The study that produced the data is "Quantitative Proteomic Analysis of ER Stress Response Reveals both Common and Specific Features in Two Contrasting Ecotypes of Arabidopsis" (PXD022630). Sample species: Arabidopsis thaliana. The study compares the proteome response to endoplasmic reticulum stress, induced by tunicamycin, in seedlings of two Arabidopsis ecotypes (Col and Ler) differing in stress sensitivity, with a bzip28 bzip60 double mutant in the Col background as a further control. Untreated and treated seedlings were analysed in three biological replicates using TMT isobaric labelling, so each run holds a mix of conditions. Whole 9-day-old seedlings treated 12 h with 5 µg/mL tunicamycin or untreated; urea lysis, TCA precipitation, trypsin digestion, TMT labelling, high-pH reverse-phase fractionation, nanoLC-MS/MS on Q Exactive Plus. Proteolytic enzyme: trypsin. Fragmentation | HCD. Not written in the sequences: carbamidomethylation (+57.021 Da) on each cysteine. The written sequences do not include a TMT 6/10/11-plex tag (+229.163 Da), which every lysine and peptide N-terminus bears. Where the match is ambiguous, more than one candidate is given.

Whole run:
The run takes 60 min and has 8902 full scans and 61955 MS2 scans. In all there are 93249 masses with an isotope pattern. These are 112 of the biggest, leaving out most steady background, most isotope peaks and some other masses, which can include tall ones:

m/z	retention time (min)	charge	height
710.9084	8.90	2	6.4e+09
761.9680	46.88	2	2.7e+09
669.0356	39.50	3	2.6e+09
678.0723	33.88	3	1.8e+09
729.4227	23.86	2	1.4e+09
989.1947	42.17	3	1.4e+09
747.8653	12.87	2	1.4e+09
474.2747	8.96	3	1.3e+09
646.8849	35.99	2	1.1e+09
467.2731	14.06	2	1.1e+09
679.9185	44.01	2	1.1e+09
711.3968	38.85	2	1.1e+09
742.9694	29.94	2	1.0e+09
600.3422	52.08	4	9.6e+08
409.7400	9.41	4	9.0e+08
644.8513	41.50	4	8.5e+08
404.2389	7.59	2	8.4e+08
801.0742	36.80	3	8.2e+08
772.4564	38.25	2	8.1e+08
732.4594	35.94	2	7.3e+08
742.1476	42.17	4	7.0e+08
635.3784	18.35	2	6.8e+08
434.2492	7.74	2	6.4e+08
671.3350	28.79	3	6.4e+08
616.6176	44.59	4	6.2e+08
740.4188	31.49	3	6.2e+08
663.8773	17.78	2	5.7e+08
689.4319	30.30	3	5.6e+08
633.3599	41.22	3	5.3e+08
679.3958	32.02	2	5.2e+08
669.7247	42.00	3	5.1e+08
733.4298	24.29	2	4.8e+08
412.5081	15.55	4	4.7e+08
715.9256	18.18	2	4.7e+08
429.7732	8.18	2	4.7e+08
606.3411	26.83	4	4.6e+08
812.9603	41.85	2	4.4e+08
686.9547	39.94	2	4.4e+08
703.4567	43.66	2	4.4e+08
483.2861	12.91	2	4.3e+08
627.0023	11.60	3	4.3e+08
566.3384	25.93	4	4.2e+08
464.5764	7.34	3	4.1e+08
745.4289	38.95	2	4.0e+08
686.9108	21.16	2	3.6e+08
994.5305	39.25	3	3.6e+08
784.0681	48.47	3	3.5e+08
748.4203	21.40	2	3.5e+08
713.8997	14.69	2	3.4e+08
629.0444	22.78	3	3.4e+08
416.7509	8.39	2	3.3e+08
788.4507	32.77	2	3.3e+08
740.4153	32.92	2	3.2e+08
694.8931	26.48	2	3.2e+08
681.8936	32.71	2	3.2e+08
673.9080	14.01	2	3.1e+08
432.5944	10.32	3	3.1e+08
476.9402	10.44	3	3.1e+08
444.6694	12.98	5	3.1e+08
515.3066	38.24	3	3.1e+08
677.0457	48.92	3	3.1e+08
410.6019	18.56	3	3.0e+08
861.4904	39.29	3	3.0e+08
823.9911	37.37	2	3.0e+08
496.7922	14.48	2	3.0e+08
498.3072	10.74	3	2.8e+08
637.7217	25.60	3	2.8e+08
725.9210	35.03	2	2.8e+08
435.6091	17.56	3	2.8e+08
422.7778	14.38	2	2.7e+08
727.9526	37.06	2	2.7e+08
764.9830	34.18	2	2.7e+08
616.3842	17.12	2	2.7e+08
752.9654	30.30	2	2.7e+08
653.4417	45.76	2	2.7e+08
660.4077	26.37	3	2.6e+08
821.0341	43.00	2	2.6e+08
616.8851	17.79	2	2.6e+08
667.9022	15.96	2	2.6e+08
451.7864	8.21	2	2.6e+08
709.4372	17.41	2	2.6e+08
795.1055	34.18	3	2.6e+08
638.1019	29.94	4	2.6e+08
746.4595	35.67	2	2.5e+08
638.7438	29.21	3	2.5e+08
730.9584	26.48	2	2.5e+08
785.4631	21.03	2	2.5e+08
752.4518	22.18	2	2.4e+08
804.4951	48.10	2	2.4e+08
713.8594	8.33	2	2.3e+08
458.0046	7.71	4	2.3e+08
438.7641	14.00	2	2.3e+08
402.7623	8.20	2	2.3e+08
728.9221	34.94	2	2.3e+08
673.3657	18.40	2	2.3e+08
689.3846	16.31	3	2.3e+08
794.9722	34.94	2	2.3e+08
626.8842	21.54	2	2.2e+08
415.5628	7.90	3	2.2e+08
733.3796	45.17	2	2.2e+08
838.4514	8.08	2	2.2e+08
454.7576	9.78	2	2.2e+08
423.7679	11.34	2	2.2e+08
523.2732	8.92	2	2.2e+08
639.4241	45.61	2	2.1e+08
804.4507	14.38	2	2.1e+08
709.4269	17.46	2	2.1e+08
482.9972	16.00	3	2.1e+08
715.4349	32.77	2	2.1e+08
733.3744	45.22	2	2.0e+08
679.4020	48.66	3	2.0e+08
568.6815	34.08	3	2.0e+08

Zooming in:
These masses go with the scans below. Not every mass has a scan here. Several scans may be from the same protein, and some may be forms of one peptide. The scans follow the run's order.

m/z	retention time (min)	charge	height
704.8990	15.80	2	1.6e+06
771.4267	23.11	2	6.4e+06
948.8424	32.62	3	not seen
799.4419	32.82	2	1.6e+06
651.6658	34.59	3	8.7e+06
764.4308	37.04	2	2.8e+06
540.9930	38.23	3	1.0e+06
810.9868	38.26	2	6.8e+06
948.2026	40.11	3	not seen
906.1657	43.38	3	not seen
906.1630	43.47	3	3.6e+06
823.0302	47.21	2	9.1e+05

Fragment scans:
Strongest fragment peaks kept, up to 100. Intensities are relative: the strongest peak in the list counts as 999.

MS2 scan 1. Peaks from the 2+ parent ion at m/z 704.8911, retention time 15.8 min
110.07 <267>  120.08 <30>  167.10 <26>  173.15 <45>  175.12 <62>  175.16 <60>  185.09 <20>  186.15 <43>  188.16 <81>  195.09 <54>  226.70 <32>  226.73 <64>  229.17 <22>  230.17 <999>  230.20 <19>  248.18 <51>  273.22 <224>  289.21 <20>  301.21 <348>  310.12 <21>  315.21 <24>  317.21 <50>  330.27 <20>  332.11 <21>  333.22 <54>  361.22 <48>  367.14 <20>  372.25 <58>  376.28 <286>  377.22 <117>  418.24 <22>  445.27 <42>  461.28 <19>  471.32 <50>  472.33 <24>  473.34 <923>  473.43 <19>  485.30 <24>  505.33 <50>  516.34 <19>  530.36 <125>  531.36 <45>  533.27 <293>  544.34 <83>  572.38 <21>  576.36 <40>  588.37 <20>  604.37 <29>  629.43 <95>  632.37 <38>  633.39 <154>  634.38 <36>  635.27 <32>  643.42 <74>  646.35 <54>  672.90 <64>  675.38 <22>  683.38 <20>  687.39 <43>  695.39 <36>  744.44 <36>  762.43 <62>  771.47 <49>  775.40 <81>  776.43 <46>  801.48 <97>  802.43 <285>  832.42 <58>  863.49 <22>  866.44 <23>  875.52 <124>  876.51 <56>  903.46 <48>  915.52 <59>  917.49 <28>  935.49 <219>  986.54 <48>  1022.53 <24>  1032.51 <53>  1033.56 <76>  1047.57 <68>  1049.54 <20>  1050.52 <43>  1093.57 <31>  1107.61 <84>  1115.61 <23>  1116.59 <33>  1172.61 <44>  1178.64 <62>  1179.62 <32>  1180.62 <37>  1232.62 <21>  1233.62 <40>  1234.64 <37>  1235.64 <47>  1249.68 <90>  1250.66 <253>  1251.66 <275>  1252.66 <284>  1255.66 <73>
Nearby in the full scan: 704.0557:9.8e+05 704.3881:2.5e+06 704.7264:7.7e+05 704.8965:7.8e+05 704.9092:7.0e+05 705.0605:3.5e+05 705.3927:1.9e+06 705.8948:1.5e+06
What each peak is:
376.28: y1
505.33: y2
576.36: y3
633.39: y4
762.43: y5
875.52: y6
1047.57: y8
361.22: b1
418.24: b2
533.27: b3
646.35: b4
775.40: b5
832.42: b6
903.46: b7
1032.51: b8
333.22: a1
695.39: p-H2O(2+)
230.17: whole tag
634.38: y4 13C
876.51: y6 13C
Sequence: MGDIEGAEK at M+1
Confidence: confident, 99%
Other candidates: none in contention

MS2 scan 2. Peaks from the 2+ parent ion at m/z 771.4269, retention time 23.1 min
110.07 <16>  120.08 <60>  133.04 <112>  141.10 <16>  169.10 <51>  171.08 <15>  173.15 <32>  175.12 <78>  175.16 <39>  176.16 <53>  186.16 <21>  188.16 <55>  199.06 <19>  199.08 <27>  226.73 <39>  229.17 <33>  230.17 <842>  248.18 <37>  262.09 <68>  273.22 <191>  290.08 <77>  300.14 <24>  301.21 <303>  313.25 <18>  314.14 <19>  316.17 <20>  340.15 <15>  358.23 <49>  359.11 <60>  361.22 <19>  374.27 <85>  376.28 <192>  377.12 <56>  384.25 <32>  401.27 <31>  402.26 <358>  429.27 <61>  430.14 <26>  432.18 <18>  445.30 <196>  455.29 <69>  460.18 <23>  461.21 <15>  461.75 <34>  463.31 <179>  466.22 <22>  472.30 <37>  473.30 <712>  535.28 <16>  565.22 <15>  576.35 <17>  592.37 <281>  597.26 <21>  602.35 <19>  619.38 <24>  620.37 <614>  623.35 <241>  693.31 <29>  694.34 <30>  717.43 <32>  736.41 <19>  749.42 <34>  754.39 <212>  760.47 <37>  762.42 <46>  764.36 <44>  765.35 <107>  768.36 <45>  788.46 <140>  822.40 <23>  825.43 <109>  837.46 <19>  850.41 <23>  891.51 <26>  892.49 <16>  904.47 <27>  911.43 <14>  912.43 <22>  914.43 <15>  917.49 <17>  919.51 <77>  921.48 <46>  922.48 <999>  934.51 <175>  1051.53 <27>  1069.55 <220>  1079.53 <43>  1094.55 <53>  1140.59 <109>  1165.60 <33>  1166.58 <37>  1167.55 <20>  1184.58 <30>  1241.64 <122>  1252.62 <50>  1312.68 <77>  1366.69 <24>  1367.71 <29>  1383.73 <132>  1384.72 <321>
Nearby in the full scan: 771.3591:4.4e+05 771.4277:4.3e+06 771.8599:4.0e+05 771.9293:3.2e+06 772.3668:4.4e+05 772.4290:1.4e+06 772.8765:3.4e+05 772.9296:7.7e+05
What each peak is:
376.28: y1
463.31: y2
623.35: y3
754.39: y4
825.43: y5
922.48: y6
461.75: y6(2+)
1069.55: y7
535.28: y7(2+)
1140.59: y8
1241.64: y9
301.21: b1
402.26: b2
473.30: b3
620.37: b4
717.43: b5
788.46: b6
919.51: b7
1079.53: b8
904.47: y6-H2O
384.25: b2-H2O
455.29: b3-H2O
273.22: a1
374.27: a2
445.30: a3
592.37: a4
760.47: a6
891.51: a7
1051.53: a8
762.42: p-H2O(2+)
141.10: int. PA-CO
169.10: int. PA
300.14: int. PAM
316.17: int. AFP
460.18: int. PAMC
120.08: imm F
133.04: imm C(cam)
230.17: whole tag
Sequence: ATAFPAMCSK
Confidence: confident, 99%
Other candidates: none in contention

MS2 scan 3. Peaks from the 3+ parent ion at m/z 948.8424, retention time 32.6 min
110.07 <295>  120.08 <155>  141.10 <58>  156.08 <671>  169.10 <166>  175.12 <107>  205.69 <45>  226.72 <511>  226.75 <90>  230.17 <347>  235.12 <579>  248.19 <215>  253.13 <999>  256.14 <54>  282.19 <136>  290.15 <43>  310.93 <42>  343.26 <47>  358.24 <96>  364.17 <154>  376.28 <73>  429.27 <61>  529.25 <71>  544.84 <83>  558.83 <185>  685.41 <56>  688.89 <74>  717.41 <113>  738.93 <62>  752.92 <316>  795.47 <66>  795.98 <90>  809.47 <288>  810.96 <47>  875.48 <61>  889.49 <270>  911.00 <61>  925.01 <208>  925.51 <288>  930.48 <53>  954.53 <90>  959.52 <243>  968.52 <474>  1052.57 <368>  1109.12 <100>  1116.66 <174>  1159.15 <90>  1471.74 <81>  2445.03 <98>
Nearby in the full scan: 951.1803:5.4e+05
What each peak is:
156.08: y1
253.13: y2
529.25: y4
358.24: b1
429.27: b2
1116.66: b6
558.83: b6(2+)
688.89: b8(2+)
717.41: b9(2+)
752.92: b10(2+)
809.47: b11(2+)
889.49: b12(2+)
925.01: b13(2+)
968.52: b14(2+)
1052.57: b16(2+)
1109.12: b17(2+)
235.12: y2-H2O
364.17: y3-H2O
959.52: b14-H2O(2+)
141.10: int. PA-CO
169.10: int. PA
256.14: int. ASP
282.19: int. PAL
110.07: imm H
120.08: imm F
230.17: whole tag
925.51: b13(2+) 13C
Sequence: QAESNKPYGAICASPALVFEPH
Confidence: confident, 99%
Other candidates: none in contention

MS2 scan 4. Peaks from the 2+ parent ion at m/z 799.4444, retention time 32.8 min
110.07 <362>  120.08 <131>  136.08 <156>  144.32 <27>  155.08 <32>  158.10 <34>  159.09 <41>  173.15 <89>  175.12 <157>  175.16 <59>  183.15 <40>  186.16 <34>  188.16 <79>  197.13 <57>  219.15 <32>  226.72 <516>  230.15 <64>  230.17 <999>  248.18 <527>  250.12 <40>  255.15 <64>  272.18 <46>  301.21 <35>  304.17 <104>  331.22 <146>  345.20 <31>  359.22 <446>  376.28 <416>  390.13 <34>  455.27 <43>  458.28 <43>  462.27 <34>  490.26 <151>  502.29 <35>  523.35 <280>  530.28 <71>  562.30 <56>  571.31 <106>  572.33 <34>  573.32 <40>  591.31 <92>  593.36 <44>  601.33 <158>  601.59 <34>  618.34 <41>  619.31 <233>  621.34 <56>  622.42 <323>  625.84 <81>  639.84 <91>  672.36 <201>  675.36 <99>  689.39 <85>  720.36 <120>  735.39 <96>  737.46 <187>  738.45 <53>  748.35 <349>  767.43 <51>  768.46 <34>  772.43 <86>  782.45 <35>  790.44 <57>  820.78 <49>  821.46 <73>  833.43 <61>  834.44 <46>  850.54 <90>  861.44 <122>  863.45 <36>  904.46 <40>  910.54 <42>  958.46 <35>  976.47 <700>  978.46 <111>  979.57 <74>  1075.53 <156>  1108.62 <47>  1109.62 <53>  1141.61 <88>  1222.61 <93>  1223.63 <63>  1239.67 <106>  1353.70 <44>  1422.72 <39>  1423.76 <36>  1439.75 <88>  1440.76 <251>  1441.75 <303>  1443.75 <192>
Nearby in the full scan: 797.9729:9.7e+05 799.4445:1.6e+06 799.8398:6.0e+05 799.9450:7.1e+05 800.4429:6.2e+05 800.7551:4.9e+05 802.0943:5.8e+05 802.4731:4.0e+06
What each peak is:
376.28: y1
523.35: y2
622.42: y3
737.46: y4
850.54: y5
979.57: y6
1108.62: y7
1239.67: y8
359.22: b1
490.26: b2
619.31: b3
748.35: b4
861.44: b5
976.47: b6
1075.53: b7
1222.61: b8
958.46: b6-H2O
331.22: a1
462.27: a2
591.31: a3
720.36: a4
790.44: p-H2O(2+)
390.13: int. MEE
120.08: imm F
230.17: whole tag
738.45: y4 13C
1109.62: y7 13C
1223.63: b8 13C
Sequence: EMEEIDVFK
Confidence: confident, 99%
Other candidates: none in contention

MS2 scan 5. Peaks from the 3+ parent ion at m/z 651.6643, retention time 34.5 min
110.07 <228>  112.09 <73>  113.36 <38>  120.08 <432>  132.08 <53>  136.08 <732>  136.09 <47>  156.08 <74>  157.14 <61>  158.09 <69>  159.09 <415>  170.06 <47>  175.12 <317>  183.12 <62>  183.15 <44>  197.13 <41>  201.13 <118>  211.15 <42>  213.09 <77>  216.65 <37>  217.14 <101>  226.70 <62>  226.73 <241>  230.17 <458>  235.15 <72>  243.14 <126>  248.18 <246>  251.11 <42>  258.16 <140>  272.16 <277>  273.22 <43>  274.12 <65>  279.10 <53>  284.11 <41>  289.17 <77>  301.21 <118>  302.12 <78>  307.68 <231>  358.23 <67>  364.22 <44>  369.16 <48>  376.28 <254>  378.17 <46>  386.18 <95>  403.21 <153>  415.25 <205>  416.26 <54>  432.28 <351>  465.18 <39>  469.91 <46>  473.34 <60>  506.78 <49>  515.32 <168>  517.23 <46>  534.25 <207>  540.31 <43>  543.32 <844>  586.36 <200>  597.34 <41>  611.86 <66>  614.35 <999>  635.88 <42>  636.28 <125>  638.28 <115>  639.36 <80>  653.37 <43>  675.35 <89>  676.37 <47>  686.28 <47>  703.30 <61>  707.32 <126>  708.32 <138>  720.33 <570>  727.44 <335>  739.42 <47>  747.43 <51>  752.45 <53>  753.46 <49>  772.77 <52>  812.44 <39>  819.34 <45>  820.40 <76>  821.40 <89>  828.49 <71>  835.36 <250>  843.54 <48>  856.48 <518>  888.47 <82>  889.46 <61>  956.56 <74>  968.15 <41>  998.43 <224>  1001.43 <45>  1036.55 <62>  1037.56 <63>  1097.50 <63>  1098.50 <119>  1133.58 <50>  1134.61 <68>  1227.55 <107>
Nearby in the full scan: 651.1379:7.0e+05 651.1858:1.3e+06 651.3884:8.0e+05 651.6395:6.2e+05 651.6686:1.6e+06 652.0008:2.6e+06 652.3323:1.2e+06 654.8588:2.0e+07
What each peak is:
175.12: y1
289.17: y2
403.21: y3
534.25: y4
720.33: y5
835.36: y6
998.43: y7
1097.50: y8
301.21: b1
415.25: b2
543.32: b3
614.35: b4
727.44: b5
856.48: b6
158.09: y1-NH3
386.18: y3-NH3
517.23: y4-NH3
703.30: y5-NH3
273.22: a1
515.32: a3
586.36: a4
828.49: a6
243.14: int. LE
251.11: int. YD-CO
274.12: int. DW-CO
279.10: int. YD
302.12: int. DW
378.17: int. VYD
465.18: int. YDW
112.09: imm R-NH3
136.08: imm Y
159.09: imm W
230.17: whole tag
416.26: b2 13C
Sequence: ANQALEVYDWMNNR
Confidence: confident, 99%
Other candidates: none in contention

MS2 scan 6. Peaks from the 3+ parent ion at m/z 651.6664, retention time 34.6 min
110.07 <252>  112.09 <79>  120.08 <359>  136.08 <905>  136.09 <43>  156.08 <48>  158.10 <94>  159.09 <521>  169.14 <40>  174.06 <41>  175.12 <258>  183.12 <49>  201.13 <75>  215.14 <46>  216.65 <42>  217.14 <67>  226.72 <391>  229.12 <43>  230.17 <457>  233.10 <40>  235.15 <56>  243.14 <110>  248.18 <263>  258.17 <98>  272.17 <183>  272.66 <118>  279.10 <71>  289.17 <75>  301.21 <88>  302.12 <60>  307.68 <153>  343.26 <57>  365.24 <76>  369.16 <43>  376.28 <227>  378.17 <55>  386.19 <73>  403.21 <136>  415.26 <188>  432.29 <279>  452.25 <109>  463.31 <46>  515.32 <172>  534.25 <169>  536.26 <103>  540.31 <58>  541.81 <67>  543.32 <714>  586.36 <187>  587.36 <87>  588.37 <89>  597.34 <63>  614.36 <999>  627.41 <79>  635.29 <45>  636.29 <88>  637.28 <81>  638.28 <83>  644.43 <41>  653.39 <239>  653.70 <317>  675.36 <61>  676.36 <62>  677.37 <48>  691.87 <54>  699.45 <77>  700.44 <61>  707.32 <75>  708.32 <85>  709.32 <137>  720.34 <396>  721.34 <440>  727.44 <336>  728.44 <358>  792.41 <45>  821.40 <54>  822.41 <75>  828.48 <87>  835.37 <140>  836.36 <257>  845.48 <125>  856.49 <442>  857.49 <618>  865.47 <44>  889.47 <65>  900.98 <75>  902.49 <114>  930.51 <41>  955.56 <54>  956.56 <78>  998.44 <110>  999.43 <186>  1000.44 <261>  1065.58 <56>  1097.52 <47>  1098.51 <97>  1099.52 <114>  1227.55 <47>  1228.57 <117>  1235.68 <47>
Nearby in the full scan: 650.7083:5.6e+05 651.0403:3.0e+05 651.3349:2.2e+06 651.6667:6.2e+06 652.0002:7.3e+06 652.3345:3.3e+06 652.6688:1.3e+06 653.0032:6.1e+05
Same precursor as scan 5 and at about the same time. Recurring here: scan 5's y1, y2, y3, y4, y5, y6, y7 and y8.
What each peak is:
175.12: y1
289.17: y2
403.21: y3
534.25: y4
720.34: y5
835.37: y6
998.44: y7
1097.52: y8
301.21: b1
415.26: b2
543.32: b3
614.36: b4
727.44: b5
856.49: b6
955.56: b7
158.10: y1-NH3
386.19: y3-NH3
597.34: b4-NH3
515.32: a3
586.36: a4
699.45: a5
378.17: int. VYD
112.09: imm R-NH3
136.08: imm Y
159.09: imm W
230.17: whole tag
587.36: a4 13C
Sequence: ANQALEVYDWMNNR
Confidence: confident, 99%
Other candidates: none in contention

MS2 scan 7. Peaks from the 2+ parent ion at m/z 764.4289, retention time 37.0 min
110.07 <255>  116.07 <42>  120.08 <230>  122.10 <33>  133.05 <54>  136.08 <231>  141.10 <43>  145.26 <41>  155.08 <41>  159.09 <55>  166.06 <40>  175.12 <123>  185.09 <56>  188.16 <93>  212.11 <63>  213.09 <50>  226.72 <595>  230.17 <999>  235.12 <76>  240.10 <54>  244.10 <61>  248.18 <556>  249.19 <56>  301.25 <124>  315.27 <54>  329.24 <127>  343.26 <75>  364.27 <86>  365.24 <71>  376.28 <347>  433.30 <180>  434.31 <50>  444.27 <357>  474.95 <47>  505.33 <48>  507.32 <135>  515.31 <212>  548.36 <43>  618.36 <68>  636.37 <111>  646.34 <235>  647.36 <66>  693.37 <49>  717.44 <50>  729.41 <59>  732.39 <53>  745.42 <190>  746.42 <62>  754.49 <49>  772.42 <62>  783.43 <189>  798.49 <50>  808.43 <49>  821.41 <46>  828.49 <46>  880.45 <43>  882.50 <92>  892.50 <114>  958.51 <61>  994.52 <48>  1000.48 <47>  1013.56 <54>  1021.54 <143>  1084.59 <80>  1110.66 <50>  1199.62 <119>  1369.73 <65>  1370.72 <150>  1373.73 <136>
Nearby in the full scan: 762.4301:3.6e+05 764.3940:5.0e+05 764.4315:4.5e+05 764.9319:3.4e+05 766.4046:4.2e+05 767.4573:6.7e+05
What each peak is:
376.28: y1
507.32: y2
636.37: y3
783.43: y4
882.50: y5
1013.56: y6
1084.59: y7
1199.62: y8
329.24: b1
444.27: b2
515.31: b3
646.34: b4
745.42: b5
892.50: b6
1021.54: b7
618.36: y3-H2O
301.25: a1
717.44: a5
120.08: imm F
230.17: whole tag
647.36: b4 13C
746.42: b5 13C
Sequence: VDAMVFEMK
Confidence: confident, 99%
Other candidates: none in contention

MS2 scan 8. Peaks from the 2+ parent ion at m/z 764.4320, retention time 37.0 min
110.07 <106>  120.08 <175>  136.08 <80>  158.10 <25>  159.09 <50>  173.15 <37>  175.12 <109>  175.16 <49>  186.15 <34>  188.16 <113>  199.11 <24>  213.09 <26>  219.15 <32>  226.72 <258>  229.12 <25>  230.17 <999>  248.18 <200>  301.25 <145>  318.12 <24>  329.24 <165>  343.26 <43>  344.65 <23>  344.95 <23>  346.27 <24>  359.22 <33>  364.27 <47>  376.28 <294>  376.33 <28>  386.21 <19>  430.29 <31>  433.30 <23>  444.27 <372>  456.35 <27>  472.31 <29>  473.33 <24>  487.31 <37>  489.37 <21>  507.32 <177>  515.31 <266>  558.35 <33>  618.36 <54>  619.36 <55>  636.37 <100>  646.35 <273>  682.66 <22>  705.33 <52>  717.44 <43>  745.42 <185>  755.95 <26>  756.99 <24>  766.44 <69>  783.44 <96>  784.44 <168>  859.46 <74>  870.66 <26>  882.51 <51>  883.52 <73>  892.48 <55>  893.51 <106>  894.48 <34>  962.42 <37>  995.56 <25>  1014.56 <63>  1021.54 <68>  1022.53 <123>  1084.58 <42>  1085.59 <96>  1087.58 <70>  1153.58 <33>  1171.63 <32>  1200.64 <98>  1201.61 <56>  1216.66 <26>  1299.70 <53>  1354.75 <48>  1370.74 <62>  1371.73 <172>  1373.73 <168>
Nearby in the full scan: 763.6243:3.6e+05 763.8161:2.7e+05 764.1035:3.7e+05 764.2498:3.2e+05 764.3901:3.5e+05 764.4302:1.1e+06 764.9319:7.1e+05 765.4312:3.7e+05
The same precursor as scan 7 and at about the same time. Recurring here: scan 7's b6, b7, y1, y2, y3, y4, y5 and y7.
What each peak is:
376.28: y1
507.32: y2
636.37: y3
783.44: y4
882.51: y5
1084.58: y7
329.24: b1
444.27: b2
515.31: b3
646.35: b4
745.42: b5
892.48: b6
1021.54: b7
618.36: y3-H2O
301.25: a1
487.31: a3
318.12: int. DAM
120.08: imm F
230.17: whole tag
Sequence: VDAMVFEMK
Confidence: confident, 99%
Other candidates: none in contention

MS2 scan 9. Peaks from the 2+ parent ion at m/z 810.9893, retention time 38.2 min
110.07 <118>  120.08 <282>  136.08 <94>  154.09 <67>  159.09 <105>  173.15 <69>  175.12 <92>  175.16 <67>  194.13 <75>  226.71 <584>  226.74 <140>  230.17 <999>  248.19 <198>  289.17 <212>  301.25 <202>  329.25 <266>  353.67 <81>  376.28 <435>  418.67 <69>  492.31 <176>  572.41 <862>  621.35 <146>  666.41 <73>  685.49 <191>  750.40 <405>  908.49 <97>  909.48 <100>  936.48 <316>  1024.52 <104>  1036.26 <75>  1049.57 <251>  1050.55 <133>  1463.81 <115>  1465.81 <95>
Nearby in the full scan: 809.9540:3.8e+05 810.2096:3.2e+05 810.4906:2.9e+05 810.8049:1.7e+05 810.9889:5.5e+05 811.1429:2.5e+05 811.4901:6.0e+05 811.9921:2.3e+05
What each peak is:
376.28: y1
572.41: y3
685.49: y4
329.25: b1
492.31: b2
621.35: b3
750.40: b4
936.48: b5
1049.57: b6
301.25: a1
908.49: a5
136.08: imm Y
159.09: imm W
230.17: whole tag
909.48: a5 13C
Sequence: VYEEWLPVK
Confidence: confident, 99%
Other candidates: none in contention

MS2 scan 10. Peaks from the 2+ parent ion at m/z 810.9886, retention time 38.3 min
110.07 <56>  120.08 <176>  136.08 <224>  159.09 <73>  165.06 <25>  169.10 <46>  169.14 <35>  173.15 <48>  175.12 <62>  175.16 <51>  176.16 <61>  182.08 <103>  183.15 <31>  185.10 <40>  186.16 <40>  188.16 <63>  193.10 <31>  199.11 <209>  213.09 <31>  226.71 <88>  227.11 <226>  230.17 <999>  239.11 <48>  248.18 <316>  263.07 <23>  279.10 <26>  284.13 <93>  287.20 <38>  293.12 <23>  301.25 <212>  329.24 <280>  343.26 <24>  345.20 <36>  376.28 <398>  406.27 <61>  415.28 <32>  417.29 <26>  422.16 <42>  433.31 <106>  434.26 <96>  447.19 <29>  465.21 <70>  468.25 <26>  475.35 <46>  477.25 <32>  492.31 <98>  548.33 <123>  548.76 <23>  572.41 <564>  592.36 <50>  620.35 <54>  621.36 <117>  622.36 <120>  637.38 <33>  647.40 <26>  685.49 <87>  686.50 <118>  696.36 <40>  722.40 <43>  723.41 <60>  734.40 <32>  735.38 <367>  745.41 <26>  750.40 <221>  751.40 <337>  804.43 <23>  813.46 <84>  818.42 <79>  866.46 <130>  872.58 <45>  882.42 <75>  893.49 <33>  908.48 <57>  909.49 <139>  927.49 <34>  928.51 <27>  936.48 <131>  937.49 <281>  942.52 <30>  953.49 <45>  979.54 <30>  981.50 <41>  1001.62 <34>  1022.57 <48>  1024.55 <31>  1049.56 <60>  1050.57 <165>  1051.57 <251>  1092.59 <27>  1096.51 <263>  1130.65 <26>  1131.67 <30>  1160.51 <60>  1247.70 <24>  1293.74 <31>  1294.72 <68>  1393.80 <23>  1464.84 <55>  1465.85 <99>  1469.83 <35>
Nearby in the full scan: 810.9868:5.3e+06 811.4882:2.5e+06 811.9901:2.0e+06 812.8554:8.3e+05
The same precursor as scan 9 and at about the same time. The peaks in common include scan 9's b2, b3, b4, b5, b6, y1, y3 and y4.
What each peak is:
376.28: y1
475.35: y2
572.41: y3
685.49: y4
329.24: b1
492.31: b2
621.36: b3
750.40: b4
936.48: b5
1049.56: b6
301.25: a1
722.40: a4
908.48: a5
422.16: int. YEE
136.08: imm Y
159.09: imm W
230.17: whole tag
Sequence: VYEEWLPVK
Confidence: confident, 99%
Other candidates: none in contention

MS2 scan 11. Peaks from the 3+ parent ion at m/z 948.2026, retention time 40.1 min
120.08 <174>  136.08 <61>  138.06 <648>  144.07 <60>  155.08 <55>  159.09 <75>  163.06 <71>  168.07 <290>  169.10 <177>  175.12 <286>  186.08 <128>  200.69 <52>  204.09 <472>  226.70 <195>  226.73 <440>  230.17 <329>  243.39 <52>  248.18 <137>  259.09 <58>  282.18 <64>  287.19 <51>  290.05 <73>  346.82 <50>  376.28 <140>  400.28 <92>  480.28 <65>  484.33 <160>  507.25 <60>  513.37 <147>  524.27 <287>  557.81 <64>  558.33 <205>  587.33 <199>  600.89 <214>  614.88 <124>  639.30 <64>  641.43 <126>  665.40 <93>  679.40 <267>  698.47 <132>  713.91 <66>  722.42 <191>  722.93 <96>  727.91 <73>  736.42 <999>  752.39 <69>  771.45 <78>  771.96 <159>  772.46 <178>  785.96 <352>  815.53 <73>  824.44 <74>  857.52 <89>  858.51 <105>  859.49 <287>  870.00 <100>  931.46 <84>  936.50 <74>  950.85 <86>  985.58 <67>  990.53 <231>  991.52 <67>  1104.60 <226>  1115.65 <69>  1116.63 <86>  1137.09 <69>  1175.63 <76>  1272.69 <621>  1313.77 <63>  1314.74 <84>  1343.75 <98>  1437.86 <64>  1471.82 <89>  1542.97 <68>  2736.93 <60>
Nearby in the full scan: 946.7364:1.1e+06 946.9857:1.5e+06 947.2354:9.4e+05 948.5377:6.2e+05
What each peak is:
175.12: y1
524.27: y3
639.30: y4
752.39: y5
936.50: y7
1104.60: y9
1175.63: y10
1272.69: y11
587.33: b3
1115.65: b6
558.33: b6(2+)
614.88: b7(2+)
679.40: b8(2+)
1471.82: b9
736.42: b9(2+)
785.96: b10(2+)
870.00: b12(2+)
990.53: y8-NH3
727.91: b9-NH3(2+)
282.18: int. PAI
136.08: imm Y
159.09: imm W
230.17: whole tag
Sequence: ELDKGNIENVPAPAIAIDYWR
Confidence: confident, 99%
Other candidates: none in contention

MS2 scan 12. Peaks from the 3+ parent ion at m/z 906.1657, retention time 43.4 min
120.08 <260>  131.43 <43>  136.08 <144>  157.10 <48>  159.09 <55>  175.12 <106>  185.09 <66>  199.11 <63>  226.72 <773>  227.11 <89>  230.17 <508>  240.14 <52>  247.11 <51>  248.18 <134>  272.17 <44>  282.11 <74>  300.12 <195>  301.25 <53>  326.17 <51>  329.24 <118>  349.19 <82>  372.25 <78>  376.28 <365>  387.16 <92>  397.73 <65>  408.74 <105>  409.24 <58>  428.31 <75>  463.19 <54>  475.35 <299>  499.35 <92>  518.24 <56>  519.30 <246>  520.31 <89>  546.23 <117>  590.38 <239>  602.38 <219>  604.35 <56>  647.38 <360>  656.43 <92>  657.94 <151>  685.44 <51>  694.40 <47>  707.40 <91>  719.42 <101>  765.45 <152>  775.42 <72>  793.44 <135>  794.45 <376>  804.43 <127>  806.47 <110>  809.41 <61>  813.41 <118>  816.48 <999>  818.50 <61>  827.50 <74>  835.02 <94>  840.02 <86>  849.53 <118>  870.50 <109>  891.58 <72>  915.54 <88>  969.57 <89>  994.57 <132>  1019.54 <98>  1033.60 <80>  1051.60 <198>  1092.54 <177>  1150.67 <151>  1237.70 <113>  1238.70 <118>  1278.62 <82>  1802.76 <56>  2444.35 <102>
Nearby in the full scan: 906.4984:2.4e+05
What each peak is:
376.28: y1
475.35: y2
590.38: y3
719.42: y4
816.48: y5
408.74: y5(2+)
915.54: y6
372.25: b2
647.38: b4
794.45: b5
994.57: b7
1051.60: b8
1150.67: b9
1237.70: b10
1033.60: b8-H2O
157.10: int. GV
185.09: int. SP
199.11: int. PE-CO
227.11: int. PE
282.11: int. PSD-H2O
300.12: int. PSD
326.17: int. VPE
387.16: int. SPSD
463.19: int. PSDY
120.08: imm F
136.08: imm Y
230.17: whole tag
1238.70: b10 13C
Sequence: AAFQFISGVSPSDYTVPEDVK at M+1
Confidence: confident, 99%
Other candidates: none in contention

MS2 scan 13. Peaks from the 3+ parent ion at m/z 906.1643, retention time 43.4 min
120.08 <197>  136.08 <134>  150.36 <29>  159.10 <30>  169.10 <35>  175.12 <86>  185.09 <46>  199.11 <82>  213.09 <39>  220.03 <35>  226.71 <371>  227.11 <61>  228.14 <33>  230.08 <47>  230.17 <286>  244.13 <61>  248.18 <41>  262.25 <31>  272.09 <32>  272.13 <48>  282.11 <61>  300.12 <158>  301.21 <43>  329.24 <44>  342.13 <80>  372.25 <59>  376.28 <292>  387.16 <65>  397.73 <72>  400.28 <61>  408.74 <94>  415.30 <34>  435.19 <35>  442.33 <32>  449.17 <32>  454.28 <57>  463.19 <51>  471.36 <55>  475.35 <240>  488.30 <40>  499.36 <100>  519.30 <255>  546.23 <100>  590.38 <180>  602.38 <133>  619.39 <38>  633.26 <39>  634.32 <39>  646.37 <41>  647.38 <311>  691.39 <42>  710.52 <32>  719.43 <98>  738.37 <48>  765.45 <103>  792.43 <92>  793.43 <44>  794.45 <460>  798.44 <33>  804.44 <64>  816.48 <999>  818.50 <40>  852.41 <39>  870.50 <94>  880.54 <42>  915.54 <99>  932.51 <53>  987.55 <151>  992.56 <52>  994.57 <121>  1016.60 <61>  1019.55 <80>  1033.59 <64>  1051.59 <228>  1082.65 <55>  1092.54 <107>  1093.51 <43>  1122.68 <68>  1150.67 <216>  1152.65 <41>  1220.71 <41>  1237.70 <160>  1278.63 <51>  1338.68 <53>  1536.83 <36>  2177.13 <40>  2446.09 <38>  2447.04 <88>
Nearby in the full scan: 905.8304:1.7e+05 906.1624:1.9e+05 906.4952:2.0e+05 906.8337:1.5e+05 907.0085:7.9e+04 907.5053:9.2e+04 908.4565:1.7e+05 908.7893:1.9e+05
What each peak is:
376.28: y1
475.35: y2
590.38: y3
719.43: y4
816.48: y5
408.74: y5(2+)
915.54: y6
1016.60: y7
301.21: b1
372.25: b2
647.38: b4
794.45: b5
994.57: b7
1051.59: b8
1150.67: b9
1237.70: b10
1536.83: b13
1033.59: b8-H2O
619.39: a4
1122.68: a9
185.09: int. SP
199.11: int. PE-CO
227.11: int. PE
244.13: int. SGV
272.13: int. SPS
282.11: int. PSD-H2O
300.12: int. PSD
342.13: int. PED
387.16: int. SPSD
463.19: int. PSDY
120.08: imm F
136.08: imm Y
230.17: whole tag
Sequence: AAFQFISGVSPSDYTVPEDVK at M+1
Confidence: confident, 99%
Other candidates: none in contention

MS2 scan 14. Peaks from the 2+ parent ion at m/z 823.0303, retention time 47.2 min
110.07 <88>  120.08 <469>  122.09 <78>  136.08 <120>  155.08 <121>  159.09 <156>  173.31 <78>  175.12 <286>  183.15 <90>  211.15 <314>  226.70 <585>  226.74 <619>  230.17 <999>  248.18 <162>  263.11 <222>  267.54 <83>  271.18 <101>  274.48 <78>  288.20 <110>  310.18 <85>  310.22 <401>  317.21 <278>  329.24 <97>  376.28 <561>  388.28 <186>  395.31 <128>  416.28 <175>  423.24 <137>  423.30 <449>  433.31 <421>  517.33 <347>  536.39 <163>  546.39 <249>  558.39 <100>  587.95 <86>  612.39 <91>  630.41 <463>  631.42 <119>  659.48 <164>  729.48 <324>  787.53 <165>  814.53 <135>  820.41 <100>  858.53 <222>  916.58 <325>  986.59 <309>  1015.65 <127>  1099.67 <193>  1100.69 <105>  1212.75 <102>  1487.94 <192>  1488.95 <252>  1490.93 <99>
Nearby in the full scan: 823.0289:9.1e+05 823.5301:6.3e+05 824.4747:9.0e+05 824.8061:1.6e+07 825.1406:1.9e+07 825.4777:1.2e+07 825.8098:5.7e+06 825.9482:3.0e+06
What each peak is:
376.28: y1
433.31: y2
546.39: y3
659.48: y4
787.53: y5
916.58: y6
1015.65: y7
317.21: b1
416.28: b2
517.33: b3
630.41: b4
729.48: b5
858.53: b6
986.59: b7
1099.67: b8
1212.75: b9
612.39: b4-H2O
388.28: a2
814.53: p-NH3(2+)
230.17: whole tag
631.42: b4 13C
1100.69: b8 13C
Sequence: SVTLVEQLLGK
Confidence: confident, 99%
Other candidates: none in contention

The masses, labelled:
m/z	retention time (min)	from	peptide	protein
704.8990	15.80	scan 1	MGDIEGAEK at M+1	At1g02150
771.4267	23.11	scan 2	ATAFPAMCSK	DJ1B
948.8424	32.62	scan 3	QAESNKPYGAICASPALVFEPH	DJ1B
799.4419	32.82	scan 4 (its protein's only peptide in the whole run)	EMEEIDVFK	ACA2 (or a close relative) (rests on one peptide)
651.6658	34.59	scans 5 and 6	ANQALEVYDWMNNR	At1g02150
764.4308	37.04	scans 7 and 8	VDAMVFEMK	At1g02150
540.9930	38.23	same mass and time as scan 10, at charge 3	VYEEWLPVK	At1g02150
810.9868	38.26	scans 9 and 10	VYEEWLPVK	At1g02150
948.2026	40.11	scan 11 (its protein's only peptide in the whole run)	ELDKGNIENVPAPAIAIDYWR	AOX1A (rests on one peptide)
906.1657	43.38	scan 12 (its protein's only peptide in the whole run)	AAFQFISGVSPSDYTVPEDVK at M+1	ACA2 (rests on one peptide)
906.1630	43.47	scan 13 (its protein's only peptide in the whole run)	AAFQFISGVSPSDYTVPEDVK at M+1	ACA2 (rests on one peptide)
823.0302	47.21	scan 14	SVTLVEQLLGK	DJ1B

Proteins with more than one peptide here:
- Scans 1, 5, 6, 7, 8, 9 and 10: 4 peptides of Pentatricopeptide repeat-containing protein At1g02150 (At1g02150, Q8LPS6). These scans cover residues 115-128, 223-231 and 358-375 of its 524 residues.
- Scans 2, 3 and 14: 3 peptides of Protein DJ-1 homolog B (DJ1B, Q9MAH3). These scans cover residues 212-222, 348-369 and 377-386 of its 438 residues.
- Scans 4, 12 and 13: 2 peptides of Calcium-transporting ATPase 2, plasma membrane-type (ACA2, O81108). These scans cover residues 70-90 and 944-952 of its 1014 residues. 1 of the peptides could also come from a close relative.